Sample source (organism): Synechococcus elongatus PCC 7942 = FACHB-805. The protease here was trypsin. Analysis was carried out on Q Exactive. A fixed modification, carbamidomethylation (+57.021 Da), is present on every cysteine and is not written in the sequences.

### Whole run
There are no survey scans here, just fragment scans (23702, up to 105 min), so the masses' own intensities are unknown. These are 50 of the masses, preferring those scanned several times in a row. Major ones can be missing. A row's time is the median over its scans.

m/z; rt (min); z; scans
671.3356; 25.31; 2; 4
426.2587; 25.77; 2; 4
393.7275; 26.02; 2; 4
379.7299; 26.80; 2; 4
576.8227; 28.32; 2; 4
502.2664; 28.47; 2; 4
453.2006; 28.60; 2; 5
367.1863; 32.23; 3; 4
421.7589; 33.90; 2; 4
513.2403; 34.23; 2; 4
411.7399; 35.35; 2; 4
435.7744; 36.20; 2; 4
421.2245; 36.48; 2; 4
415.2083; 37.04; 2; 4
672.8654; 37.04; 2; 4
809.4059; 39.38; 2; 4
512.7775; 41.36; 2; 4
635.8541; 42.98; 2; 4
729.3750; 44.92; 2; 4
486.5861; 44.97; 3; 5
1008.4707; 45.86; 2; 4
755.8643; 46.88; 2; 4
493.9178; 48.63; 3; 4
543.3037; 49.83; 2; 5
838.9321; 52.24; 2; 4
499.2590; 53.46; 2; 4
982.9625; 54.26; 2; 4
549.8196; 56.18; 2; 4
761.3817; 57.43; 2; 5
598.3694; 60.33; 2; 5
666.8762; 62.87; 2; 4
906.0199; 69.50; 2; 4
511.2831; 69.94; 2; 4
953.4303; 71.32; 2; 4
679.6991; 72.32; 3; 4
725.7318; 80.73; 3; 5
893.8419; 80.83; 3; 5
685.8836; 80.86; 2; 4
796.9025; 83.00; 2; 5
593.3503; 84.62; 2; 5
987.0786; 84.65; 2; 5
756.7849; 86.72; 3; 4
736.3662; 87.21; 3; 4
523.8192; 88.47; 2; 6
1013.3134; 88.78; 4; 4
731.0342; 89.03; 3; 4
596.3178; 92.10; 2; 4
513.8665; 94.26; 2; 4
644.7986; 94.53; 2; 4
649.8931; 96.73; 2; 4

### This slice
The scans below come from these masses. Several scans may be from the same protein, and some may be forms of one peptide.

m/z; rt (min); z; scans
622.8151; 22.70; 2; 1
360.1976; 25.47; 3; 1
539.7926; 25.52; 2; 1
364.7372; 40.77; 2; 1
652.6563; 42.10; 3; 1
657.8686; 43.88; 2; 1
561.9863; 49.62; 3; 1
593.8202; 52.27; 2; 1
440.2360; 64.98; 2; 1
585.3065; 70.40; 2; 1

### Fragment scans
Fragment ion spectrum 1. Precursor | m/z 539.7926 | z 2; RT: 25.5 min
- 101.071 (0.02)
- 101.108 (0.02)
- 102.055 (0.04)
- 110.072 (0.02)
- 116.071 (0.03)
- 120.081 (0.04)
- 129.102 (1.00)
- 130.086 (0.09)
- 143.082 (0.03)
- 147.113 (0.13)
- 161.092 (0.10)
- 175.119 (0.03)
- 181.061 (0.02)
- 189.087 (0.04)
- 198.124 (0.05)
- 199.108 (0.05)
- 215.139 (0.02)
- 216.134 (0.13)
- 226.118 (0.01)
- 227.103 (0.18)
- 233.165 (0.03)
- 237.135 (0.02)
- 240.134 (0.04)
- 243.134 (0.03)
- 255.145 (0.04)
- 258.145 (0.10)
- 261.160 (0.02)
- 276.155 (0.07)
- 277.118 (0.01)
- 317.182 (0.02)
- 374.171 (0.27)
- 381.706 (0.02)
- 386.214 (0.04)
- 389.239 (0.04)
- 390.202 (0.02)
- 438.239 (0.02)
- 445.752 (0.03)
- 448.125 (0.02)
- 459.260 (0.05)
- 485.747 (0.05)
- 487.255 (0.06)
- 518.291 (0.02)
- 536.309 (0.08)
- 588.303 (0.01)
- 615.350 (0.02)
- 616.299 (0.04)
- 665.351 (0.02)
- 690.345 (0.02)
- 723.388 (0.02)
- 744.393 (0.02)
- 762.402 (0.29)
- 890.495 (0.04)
Matched peaks:
y1 +K 147.113
y2 +E 276.155
y3 +I 389.239
y4 +F 536.309
y5 +E 665.351
y6 +P 762.402
y6 2+ 381.706
y7 +K 890.495
y7 2+ 445.752
b2 +TS 189.087
b3 +K 317.182
b6 +PEF 690.345
y1-H2O 129.102
y1-NH3 130.086
y2-H2O 258.145
y4-H2O 518.291
y6-H2O 744.393
b4-NH3 2+ 199.108
a2 161.092
PEF internal 374.171
EFI internal 390.202
PEFI internal 487.255
PEFIE internal 616.299
imm K 101.108
imm E 102.055
imm F 120.081
Sequence: TSKPEFIEK (very strong)

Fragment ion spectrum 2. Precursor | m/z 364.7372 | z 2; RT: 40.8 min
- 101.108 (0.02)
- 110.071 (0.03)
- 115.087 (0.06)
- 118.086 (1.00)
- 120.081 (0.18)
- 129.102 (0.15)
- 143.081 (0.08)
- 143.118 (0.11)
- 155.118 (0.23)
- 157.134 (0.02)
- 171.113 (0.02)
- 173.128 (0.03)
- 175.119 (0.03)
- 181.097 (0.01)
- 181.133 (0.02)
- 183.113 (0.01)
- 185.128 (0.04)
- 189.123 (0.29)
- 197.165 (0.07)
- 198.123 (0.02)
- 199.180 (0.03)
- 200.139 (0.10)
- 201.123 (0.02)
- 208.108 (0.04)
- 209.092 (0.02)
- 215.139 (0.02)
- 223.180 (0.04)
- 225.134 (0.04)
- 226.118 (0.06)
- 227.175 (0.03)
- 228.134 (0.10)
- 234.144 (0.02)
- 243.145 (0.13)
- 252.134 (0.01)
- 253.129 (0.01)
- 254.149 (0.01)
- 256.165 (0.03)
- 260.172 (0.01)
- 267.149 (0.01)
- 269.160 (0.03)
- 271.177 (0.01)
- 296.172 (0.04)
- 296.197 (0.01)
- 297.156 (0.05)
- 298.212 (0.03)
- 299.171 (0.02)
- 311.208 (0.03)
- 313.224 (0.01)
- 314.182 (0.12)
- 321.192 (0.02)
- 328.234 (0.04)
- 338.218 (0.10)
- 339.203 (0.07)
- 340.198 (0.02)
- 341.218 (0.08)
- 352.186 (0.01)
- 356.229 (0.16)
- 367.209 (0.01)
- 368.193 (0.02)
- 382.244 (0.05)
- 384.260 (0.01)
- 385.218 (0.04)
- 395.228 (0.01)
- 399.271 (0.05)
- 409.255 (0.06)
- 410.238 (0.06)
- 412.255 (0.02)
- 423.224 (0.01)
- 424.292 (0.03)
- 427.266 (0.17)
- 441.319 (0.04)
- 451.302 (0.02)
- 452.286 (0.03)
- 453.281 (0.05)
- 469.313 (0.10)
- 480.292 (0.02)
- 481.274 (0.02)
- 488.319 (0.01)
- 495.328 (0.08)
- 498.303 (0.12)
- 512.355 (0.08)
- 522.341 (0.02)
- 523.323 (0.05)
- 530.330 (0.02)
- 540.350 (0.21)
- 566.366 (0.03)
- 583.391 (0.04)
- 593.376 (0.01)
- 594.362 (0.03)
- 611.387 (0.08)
Matched peaks:
y1 +V 118.086
y2 +A 189.123
b2 +KN 243.145
b3 +I 356.229
b4 +L 469.313
b5 +A 540.350
b6 +A 611.387
y2-H2O 171.113
b2-H2O 225.134
b2-NH3 226.118
b3-H2O 338.218
b3-NH3 339.203
b4-H2O 451.302
b4-NH3 452.286
b5-H2O 522.341
b5-NH3 523.323
b6-H2O 593.376
b6-NH3 594.362
a1 101.108
a3 328.234
a4 441.319
a5 512.355
a6 583.391
AA-CO internal 115.087
AA internal 143.081
LA-CO internal 157.134
LA internal 185.128
IL-CO internal 199.180
NI-CO internal 200.139
IL internal 227.175
NI internal 228.134
LAA internal 256.165
ILA internal 298.212
NIL internal 341.218
NILA internal 412.255
Sequence: KNILAAV (very strong)

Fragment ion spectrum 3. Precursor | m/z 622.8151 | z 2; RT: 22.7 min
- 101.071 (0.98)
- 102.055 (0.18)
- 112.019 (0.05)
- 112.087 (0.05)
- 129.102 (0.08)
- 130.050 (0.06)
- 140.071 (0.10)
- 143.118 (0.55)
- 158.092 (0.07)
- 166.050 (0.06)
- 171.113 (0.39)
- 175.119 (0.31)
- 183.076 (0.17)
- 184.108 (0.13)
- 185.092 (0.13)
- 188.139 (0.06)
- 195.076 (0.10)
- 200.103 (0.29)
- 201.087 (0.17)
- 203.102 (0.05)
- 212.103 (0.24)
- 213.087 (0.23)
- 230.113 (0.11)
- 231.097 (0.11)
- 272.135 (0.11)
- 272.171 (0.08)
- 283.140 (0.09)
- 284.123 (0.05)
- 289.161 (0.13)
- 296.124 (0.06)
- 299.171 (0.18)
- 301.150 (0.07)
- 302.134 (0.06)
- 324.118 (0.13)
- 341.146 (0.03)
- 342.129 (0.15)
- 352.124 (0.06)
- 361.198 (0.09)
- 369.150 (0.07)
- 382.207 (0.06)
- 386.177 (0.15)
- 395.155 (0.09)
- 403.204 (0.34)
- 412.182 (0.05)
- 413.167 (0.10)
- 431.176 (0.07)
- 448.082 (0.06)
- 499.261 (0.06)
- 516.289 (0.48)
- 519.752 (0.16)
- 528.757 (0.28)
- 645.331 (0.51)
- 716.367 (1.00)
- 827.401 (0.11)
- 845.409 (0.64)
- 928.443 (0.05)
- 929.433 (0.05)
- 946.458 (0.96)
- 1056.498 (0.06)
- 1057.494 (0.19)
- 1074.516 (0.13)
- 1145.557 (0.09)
Matched peaks:
y1 +R 175.119
y2 +N 289.161
y3 +N 403.204
y4 +I 516.289
y5 +E 645.331
y6 +A 716.367
y7 +E 845.409
y8 +T 946.458
y9 +Q 1074.516
y10 +A 1145.557
b2 +VA 171.113
b3 +Q 299.171
y1-NH3 158.092
y2-NH3 272.135
y3-NH3 386.177
y4-NH3 499.261
y7-H2O 827.401
y8-H2O 928.443
y8-NH3 929.433
y9-H2O 1056.498
y9-NH3 1057.494
y9-H2O 2+ 528.757
b4-H2O 382.207
a2 143.118
EA-H2O internal 183.076
AQ internal 200.103
EA internal 201.087
TE-CO internal 203.102
QT-H2O internal 212.103
TE-H2O internal 213.087
QT internal 230.113
TE internal 231.097
AQT-H2O internal 283.140
TEA-H2O internal 284.123
AQT internal 301.150
TEA internal 302.134
TEAE internal 431.176
imm Q 101.071
imm E 102.055
imm R-NH3 112.087
Sequence: VAQTEAEINNR (very strong)

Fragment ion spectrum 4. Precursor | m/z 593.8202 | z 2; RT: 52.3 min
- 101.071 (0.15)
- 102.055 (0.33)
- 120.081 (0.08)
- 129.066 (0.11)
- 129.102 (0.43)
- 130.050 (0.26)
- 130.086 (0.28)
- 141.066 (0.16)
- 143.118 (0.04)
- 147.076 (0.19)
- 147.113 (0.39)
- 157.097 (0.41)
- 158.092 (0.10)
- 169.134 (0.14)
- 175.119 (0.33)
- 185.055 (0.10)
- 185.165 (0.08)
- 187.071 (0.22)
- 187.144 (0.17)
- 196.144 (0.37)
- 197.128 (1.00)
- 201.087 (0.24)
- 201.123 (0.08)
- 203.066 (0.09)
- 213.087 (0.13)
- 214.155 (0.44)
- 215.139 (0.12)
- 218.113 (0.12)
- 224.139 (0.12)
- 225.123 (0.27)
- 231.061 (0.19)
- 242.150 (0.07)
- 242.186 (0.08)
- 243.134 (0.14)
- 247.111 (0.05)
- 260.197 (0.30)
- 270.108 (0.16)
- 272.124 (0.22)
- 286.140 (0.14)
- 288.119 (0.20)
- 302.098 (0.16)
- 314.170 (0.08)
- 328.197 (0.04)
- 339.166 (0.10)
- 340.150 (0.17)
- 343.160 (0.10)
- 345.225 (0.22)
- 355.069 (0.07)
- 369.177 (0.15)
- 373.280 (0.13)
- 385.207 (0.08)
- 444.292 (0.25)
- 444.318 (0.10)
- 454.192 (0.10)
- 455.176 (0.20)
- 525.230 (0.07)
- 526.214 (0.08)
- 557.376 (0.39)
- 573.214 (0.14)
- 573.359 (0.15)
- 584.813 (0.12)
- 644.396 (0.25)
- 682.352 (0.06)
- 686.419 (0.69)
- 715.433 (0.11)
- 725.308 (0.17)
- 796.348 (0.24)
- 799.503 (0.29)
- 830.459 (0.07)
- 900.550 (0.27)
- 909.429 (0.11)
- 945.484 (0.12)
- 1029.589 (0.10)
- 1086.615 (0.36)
Matched peaks:
y1 +K 147.113
y2 +L 260.197
y3 +L 373.280
y4 +A 444.318
y5 +E 573.359
y6 +A 644.396
y7 +A 715.433
y8 +D 830.459
y9 +D 945.484
b2 +QL 242.150
y1-H2O 129.102
y1-NH3 130.086
y2-H2O 242.186
b2-H2O 224.139
b2-NH3 225.123
b3-H2O 339.166
b3-NH3 340.150
b4-H2O 454.192
b4-NH3 455.176
b5-H2O 525.230
b5-NH3 526.214
b7-H2O 725.308
b8-H2O 796.348
b9-H2O 909.429
a1 101.071
a2 214.155
prec-H2O 2+ 584.813
AAE internal 272.124
DDA internal 302.098
EAL internal 314.170
AAEA internal 343.160
AEAL internal 385.207
imm E 102.055
Sequence: QLDDAAEALLK (very strong)

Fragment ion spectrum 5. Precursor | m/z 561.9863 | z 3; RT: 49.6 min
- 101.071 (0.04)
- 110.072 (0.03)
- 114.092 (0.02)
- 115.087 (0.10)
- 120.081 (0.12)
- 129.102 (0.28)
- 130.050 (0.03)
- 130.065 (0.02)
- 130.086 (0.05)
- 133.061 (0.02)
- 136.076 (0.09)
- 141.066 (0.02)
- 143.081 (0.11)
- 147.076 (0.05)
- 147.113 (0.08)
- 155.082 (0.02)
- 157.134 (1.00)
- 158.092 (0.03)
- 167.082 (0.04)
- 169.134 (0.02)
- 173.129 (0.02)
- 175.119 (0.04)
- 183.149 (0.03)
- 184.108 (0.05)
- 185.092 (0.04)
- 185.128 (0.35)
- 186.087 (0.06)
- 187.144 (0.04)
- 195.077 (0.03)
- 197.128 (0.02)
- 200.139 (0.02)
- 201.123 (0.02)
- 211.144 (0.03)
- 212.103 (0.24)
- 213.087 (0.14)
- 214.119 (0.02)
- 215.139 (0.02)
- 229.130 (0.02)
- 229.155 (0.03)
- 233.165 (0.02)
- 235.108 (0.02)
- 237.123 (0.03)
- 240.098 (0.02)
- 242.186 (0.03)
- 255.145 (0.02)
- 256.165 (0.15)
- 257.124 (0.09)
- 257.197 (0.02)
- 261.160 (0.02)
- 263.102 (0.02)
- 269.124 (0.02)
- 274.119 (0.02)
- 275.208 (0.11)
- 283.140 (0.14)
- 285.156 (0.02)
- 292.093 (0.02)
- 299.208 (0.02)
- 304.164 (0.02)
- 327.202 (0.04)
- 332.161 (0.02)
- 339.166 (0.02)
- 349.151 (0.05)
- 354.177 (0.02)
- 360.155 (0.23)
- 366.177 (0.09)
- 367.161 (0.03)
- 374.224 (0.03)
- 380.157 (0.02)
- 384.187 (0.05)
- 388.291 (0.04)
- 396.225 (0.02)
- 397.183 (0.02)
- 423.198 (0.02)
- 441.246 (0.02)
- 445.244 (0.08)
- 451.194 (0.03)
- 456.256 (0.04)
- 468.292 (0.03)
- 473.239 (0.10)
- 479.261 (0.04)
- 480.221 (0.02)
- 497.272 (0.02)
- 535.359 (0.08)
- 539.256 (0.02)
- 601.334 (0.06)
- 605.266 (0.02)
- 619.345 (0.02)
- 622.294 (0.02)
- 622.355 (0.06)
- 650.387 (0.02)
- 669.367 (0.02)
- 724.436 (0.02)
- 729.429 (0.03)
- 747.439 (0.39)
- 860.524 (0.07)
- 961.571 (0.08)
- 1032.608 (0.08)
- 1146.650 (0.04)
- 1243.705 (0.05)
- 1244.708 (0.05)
Matched peaks:
y1 +K 147.113
y2 +K 275.208
y3 +L 388.291
y4 +F 535.359
y5 +D 650.387
y6 +P 747.439
y6 2+ 374.224
y7 +I 860.524
y8 +T 961.571
y9 +A 1032.608
y10 +N 1146.650
y11 +P 1243.705
y11 2+ 622.355
b2 +AI 185.128
b3 +A 256.165
b4 +A 327.202
b5 +N 441.246
y1-H2O 129.102
y1-NH3 130.086
y2-H2O 257.197
y6-H2O 729.429
a2 157.134
a4 299.208
AA-CO internal 115.087
AA internal 143.081
AN-CO internal 158.092
IP-CO internal 183.149
NP-CO internal 184.108
PD-CO internal 185.092
AN internal 186.087
TI-CO internal 187.144
TI-H2O internal 197.128
IP internal 211.144
NP internal 212.103
PD internal 213.087
TI internal 215.139
FL-CO internal 233.165
DF-CO internal 235.108
LK internal 242.186
AAN internal 257.124
FL internal 261.160
DF internal 263.102
ANP internal 283.140
AANP internal 354.177
PDF internal 360.155
PNAT internal 384.187
ANPN internal 397.183
IPDF internal 473.239
PNATI internal 497.272
PDFLK internal 601.334
imm F 120.081
y11 iso1 1244.708
Sequence: AIAANPNATIPDFLKK (very strong)

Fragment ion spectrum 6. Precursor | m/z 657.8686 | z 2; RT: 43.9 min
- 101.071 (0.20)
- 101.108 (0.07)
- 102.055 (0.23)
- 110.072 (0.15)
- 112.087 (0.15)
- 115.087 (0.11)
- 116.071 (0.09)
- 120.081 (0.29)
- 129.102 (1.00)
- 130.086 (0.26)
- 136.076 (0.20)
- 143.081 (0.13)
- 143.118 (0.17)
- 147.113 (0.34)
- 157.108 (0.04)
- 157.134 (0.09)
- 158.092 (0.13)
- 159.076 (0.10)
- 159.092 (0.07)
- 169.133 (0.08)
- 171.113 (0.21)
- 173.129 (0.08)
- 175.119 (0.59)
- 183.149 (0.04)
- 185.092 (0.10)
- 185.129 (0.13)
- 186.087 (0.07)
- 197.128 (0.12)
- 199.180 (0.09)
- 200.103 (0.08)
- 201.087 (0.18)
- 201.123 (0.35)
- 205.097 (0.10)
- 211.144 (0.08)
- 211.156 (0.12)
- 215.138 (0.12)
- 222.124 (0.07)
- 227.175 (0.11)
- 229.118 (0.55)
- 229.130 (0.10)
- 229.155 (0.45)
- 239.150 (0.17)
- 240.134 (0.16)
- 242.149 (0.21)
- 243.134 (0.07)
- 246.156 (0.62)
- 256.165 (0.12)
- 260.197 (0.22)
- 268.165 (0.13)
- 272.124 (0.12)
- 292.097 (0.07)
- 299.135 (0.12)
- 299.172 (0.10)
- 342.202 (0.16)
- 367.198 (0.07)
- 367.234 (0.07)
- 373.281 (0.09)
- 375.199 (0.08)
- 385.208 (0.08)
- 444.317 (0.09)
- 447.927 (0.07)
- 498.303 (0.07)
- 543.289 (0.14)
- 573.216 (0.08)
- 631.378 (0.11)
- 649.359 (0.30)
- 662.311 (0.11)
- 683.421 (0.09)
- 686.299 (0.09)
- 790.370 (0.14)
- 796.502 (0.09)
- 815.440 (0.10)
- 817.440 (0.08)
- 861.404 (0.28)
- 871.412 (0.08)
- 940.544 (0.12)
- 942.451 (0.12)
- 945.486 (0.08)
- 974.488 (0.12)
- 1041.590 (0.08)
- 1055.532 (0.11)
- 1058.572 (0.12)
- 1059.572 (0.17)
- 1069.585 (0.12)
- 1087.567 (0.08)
Relative to scan 4, this peptide measures about 128.10 Da heavier. Recurring here: that scan's y1, y2, y3, y4 and y9.
Matched peaks:
y1 +K 147.113
y2 +L 260.197
y3 +L 373.281
y4 +A 444.317
y9 945.486
y10 +L 1058.572
b8 871.412
b9 +A 942.451
b10 +L 1055.532
y1-H2O 129.102
y1-NH3 130.086
b2-H2O 239.150
b2-NH3 240.134
a1 101.108
prec-NH3 2+ 649.359
imm Q 101.071
imm E 102.055
Sequence: KQLDDAAEALLK (very strong)

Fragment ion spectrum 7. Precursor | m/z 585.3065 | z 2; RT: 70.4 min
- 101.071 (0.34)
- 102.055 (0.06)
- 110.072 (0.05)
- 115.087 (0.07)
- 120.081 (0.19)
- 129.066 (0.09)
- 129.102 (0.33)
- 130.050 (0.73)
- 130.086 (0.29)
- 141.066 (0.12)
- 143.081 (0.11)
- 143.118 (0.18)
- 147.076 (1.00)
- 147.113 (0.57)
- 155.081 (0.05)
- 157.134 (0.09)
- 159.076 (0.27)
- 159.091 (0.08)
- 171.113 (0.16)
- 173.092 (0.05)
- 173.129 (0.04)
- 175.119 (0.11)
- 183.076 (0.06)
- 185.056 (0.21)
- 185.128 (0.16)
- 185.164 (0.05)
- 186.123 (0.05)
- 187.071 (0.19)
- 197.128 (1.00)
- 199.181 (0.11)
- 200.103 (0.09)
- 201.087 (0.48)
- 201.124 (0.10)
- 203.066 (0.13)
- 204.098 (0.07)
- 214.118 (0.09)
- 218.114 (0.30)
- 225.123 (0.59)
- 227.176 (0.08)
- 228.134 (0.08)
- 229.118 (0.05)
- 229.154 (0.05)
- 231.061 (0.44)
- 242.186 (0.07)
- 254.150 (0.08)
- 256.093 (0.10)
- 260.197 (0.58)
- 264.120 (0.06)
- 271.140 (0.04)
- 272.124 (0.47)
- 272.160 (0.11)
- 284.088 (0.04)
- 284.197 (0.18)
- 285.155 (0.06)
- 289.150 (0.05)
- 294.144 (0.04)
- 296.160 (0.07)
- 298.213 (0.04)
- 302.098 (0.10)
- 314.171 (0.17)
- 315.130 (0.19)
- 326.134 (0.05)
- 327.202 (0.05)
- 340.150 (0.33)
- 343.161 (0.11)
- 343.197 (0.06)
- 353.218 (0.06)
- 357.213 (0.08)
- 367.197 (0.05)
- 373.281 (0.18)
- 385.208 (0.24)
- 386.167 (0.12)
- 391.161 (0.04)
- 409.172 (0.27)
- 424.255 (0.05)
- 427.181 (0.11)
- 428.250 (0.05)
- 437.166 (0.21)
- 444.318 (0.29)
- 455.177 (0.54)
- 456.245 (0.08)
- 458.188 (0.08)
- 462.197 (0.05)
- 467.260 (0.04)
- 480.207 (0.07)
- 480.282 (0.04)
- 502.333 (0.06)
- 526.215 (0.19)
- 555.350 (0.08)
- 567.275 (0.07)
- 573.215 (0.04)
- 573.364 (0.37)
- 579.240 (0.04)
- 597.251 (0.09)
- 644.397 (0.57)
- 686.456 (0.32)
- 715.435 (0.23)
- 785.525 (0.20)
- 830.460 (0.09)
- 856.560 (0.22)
Compared with scan 4, this peptide measures about 17.03 Da lighter. Recurring here: scan 4's y1, y2, y3, y4, y5, y6, y7 and y8. Shifted by that mass: scan 4's b2 to 225.123.
Matched peaks:
y1 +K 147.113
y2 +L 260.197
y3 +L 373.281
y4 +A 444.318
y5 +E 573.364
y6 +A 644.397
y7 +A 715.435
y8 +D 830.460
b2 +[Gln->pyro-Glu]-QL 225.123
b3 +D 340.150
b4 +D 455.177
b5 +A 526.215
b6 +A 597.251
y1-H2O 129.102
y1-NH3 130.086
y2-H2O 242.186
y5-H2O 555.350
b4-H2O 437.166
b6-H2O 579.240
a2 197.128
a4 427.181
AAE internal 272.124
EAL-H2O internal 296.160
ALL internal 298.213
DDA internal 302.098
EAL internal 314.171
AAEA internal 343.161
AEAL internal 385.208
imm Q 101.071
imm E 102.055
Sequence: [Gln->pyro-Glu]-QLDDAAEALLK (very strong)

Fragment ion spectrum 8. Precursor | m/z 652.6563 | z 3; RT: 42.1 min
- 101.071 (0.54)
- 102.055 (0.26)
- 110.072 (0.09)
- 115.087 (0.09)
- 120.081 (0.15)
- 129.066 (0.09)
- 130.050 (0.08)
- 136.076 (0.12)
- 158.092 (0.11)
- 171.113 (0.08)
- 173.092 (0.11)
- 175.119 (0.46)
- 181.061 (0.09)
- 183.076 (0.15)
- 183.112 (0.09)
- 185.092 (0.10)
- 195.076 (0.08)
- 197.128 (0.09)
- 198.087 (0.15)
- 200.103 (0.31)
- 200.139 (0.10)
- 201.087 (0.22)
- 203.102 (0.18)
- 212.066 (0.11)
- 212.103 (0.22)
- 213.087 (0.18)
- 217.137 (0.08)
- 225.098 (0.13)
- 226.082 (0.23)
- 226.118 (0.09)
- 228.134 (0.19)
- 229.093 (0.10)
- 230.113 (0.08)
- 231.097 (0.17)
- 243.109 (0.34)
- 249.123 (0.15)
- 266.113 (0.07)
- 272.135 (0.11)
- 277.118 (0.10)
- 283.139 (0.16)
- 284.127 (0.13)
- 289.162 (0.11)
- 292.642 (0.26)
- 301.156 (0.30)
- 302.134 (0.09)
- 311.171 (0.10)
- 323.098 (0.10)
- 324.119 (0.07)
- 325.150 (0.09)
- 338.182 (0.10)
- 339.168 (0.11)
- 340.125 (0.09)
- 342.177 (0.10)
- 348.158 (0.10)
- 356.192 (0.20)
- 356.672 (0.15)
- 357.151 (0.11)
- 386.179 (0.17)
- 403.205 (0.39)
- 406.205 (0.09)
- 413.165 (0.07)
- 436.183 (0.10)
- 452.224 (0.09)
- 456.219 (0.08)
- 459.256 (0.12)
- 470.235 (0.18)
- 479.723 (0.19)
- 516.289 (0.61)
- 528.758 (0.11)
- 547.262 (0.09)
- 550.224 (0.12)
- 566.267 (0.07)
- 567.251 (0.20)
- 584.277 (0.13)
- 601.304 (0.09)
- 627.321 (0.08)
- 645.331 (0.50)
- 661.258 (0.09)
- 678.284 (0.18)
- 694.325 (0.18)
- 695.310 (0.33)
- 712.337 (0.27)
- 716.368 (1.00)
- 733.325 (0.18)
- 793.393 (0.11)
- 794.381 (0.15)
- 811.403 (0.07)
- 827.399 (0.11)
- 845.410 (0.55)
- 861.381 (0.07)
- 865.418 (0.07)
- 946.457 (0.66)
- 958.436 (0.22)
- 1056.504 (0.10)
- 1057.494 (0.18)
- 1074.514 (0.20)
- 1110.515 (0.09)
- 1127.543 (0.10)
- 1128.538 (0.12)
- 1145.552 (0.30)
Relative to scan 3, this peptide measures about 711.33 Da heavier. The peaks in common include scan 3's y3, y4, y5, y6, y7, y8, y9 and y10.
Matched peaks:
y1 +R 175.119
y2 +N 289.162
y3 +N 403.205
y4 +I 516.289
y5 +E 645.331
y6 +A 716.368
y7 +E 845.410
y8 +T 946.457
y9 +Q 1074.514
y10 +A 1145.552
b2 +QN 243.109
b3 +L 356.192
b4 +N 470.235
b5 +N 584.277
b6 +Q 712.337
b7 +V 811.403
y1-NH3 158.092
y2-NH3 272.135
y3-NH3 386.179
y5-H2O 627.321
y7-H2O 827.399
y9-H2O 1056.504
y9-NH3 1057.494
y9-H2O 2+ 528.758
y10-H2O 1127.543
b2-H2O 225.098
b2-NH3 226.082
b3-H2O 338.182
b3-NH3 339.168
b4-H2O 452.224
b5-H2O 566.267
b5-NH3 567.251
b6-H2O 694.325
b6-NH3 695.310
b7-H2O 793.393
b7-NH3 794.381
b8-NH3 865.418
a1 101.071
VA internal 171.113
EA-CO internal 173.092
EA-H2O internal 183.076
AQ internal 200.103
NL-CO internal 200.139
EA internal 201.087
TE-CO internal 203.102
QT-H2O internal 212.103
TE-H2O internal 213.087
NL internal 228.134
NN internal 229.093
QT internal 230.113
TE internal 231.097
TEA internal 302.134
NLN internal 342.177
NNQ internal 357.151
NLNN internal 456.219
imm E 102.055
y10-H2O iso1 1128.538
Sequence: QNLNNQVAQTEAEINNR (very strong)

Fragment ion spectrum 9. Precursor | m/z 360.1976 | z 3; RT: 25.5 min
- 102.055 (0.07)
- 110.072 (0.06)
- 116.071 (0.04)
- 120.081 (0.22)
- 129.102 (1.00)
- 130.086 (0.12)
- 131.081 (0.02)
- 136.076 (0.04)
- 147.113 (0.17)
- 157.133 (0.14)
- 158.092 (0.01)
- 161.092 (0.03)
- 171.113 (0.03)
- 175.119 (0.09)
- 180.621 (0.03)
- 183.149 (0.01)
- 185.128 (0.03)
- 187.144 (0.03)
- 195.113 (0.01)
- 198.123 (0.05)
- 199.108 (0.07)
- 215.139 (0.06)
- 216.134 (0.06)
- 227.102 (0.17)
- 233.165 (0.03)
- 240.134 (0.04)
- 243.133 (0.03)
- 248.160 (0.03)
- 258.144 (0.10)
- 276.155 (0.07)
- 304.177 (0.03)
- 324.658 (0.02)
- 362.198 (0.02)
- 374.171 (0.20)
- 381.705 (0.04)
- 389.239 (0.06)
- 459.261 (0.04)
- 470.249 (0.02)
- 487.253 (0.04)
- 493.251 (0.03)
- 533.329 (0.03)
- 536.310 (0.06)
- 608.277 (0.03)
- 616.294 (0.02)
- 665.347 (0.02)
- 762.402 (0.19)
The same neutral mass as scan 1, in a different charge state and at about the same time. The peaks in common include that scan's y1, y2, y3, y4, y5, y6 and y6 2+.
Matched peaks:
y1 +K 147.113
y2 +E 276.155
y3 +I 389.239
y4 +F 536.310
y5 +E 665.347
y6 +P 762.402
y6 2+ 381.705
y1-H2O 129.102
y1-NH3 130.086
y2-H2O 258.144
b4-NH3 2+ 199.108
a2 161.092
PEF internal 374.171
PEFI internal 487.253
PEFIE internal 616.294
imm E 102.055
imm F 120.081
Sequence: TSKPEFIEK (very strong)

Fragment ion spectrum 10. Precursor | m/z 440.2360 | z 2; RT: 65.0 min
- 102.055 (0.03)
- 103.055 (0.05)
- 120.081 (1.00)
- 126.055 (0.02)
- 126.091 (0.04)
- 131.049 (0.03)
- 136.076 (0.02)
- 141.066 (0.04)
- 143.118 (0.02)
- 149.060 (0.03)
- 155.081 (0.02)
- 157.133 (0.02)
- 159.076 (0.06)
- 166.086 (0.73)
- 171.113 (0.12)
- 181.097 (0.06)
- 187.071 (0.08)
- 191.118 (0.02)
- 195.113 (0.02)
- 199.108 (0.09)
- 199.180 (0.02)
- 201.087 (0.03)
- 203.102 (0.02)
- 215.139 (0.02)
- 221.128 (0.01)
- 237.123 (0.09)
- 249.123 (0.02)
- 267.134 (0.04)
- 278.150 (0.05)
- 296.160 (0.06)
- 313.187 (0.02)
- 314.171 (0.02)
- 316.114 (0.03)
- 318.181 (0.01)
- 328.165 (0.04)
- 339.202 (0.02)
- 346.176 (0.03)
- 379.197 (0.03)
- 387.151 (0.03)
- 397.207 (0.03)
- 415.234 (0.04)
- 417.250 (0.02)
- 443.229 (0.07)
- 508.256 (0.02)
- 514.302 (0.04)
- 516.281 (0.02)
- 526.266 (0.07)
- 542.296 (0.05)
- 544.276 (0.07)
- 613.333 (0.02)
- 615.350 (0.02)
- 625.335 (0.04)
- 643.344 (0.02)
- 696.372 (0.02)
Matched peaks:
y1 +F 166.086
y2 +A 237.123
b2 +TP 199.108
b3 +P 296.160
b4 +T 397.207
b5 +F 544.276
b6 +V 643.344
y3-H2O 318.181
b2-H2O 181.097
b3-H2O 278.150
b4-H2O 379.197
b5-H2O 526.266
b6-H2O 625.335
b7-H2O 696.372
a2 171.113
a5 516.281
a6 615.350
PP internal 195.113
TF-CO internal 221.128
TF internal 249.123
PTF-H2O internal 328.165
PTF internal 346.176
PPTF internal 443.229
PPTFV internal 542.296
PPTFVA internal 613.333
imm F 120.081
Sequence: TPPTFVAF (very strong)

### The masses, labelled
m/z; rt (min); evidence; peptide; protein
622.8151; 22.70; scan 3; VAQTEAEINNR; Uncharacterized protein (Q31NS2)
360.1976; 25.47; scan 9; TSKPEFIEK; atpA
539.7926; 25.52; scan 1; TSKPEFIEK; atpA
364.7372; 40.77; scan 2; KNILAAV; atpA (or a close relative)
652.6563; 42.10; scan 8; QNLNNQVAQTEAEINNR; Uncharacterized protein (Q31NS2)
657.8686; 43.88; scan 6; KQLDDAAEALLK; atpA
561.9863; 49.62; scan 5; AIAANPNATIPDFLKK; Uncharacterized protein (Q31NS2)
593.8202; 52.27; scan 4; QLDDAAEALLK; atpA
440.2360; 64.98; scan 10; TPPTFVAF; Uncharacterized protein (Q31NS2)
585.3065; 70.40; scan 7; [Gln->pyro-Glu]-QLDDAAEALLK; atpA

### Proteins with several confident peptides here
- Scans 1, 2, 4, 6, 7 and 9: 4 peptides of ATP synthase subunit alpha (atpA, Q31RF1). These scans cover residues 467-475, 480-491 and 499-505 of its 505 residues. 1 of the peptides could also come from a close relative.
- Scans 3, 5, 8 and 10: 4 peptides of Uncharacterized protein (Synpcc7942_1267, Q31NS2). These scans cover residues 7-14, 122-138 and 162-177 of its 259 residues.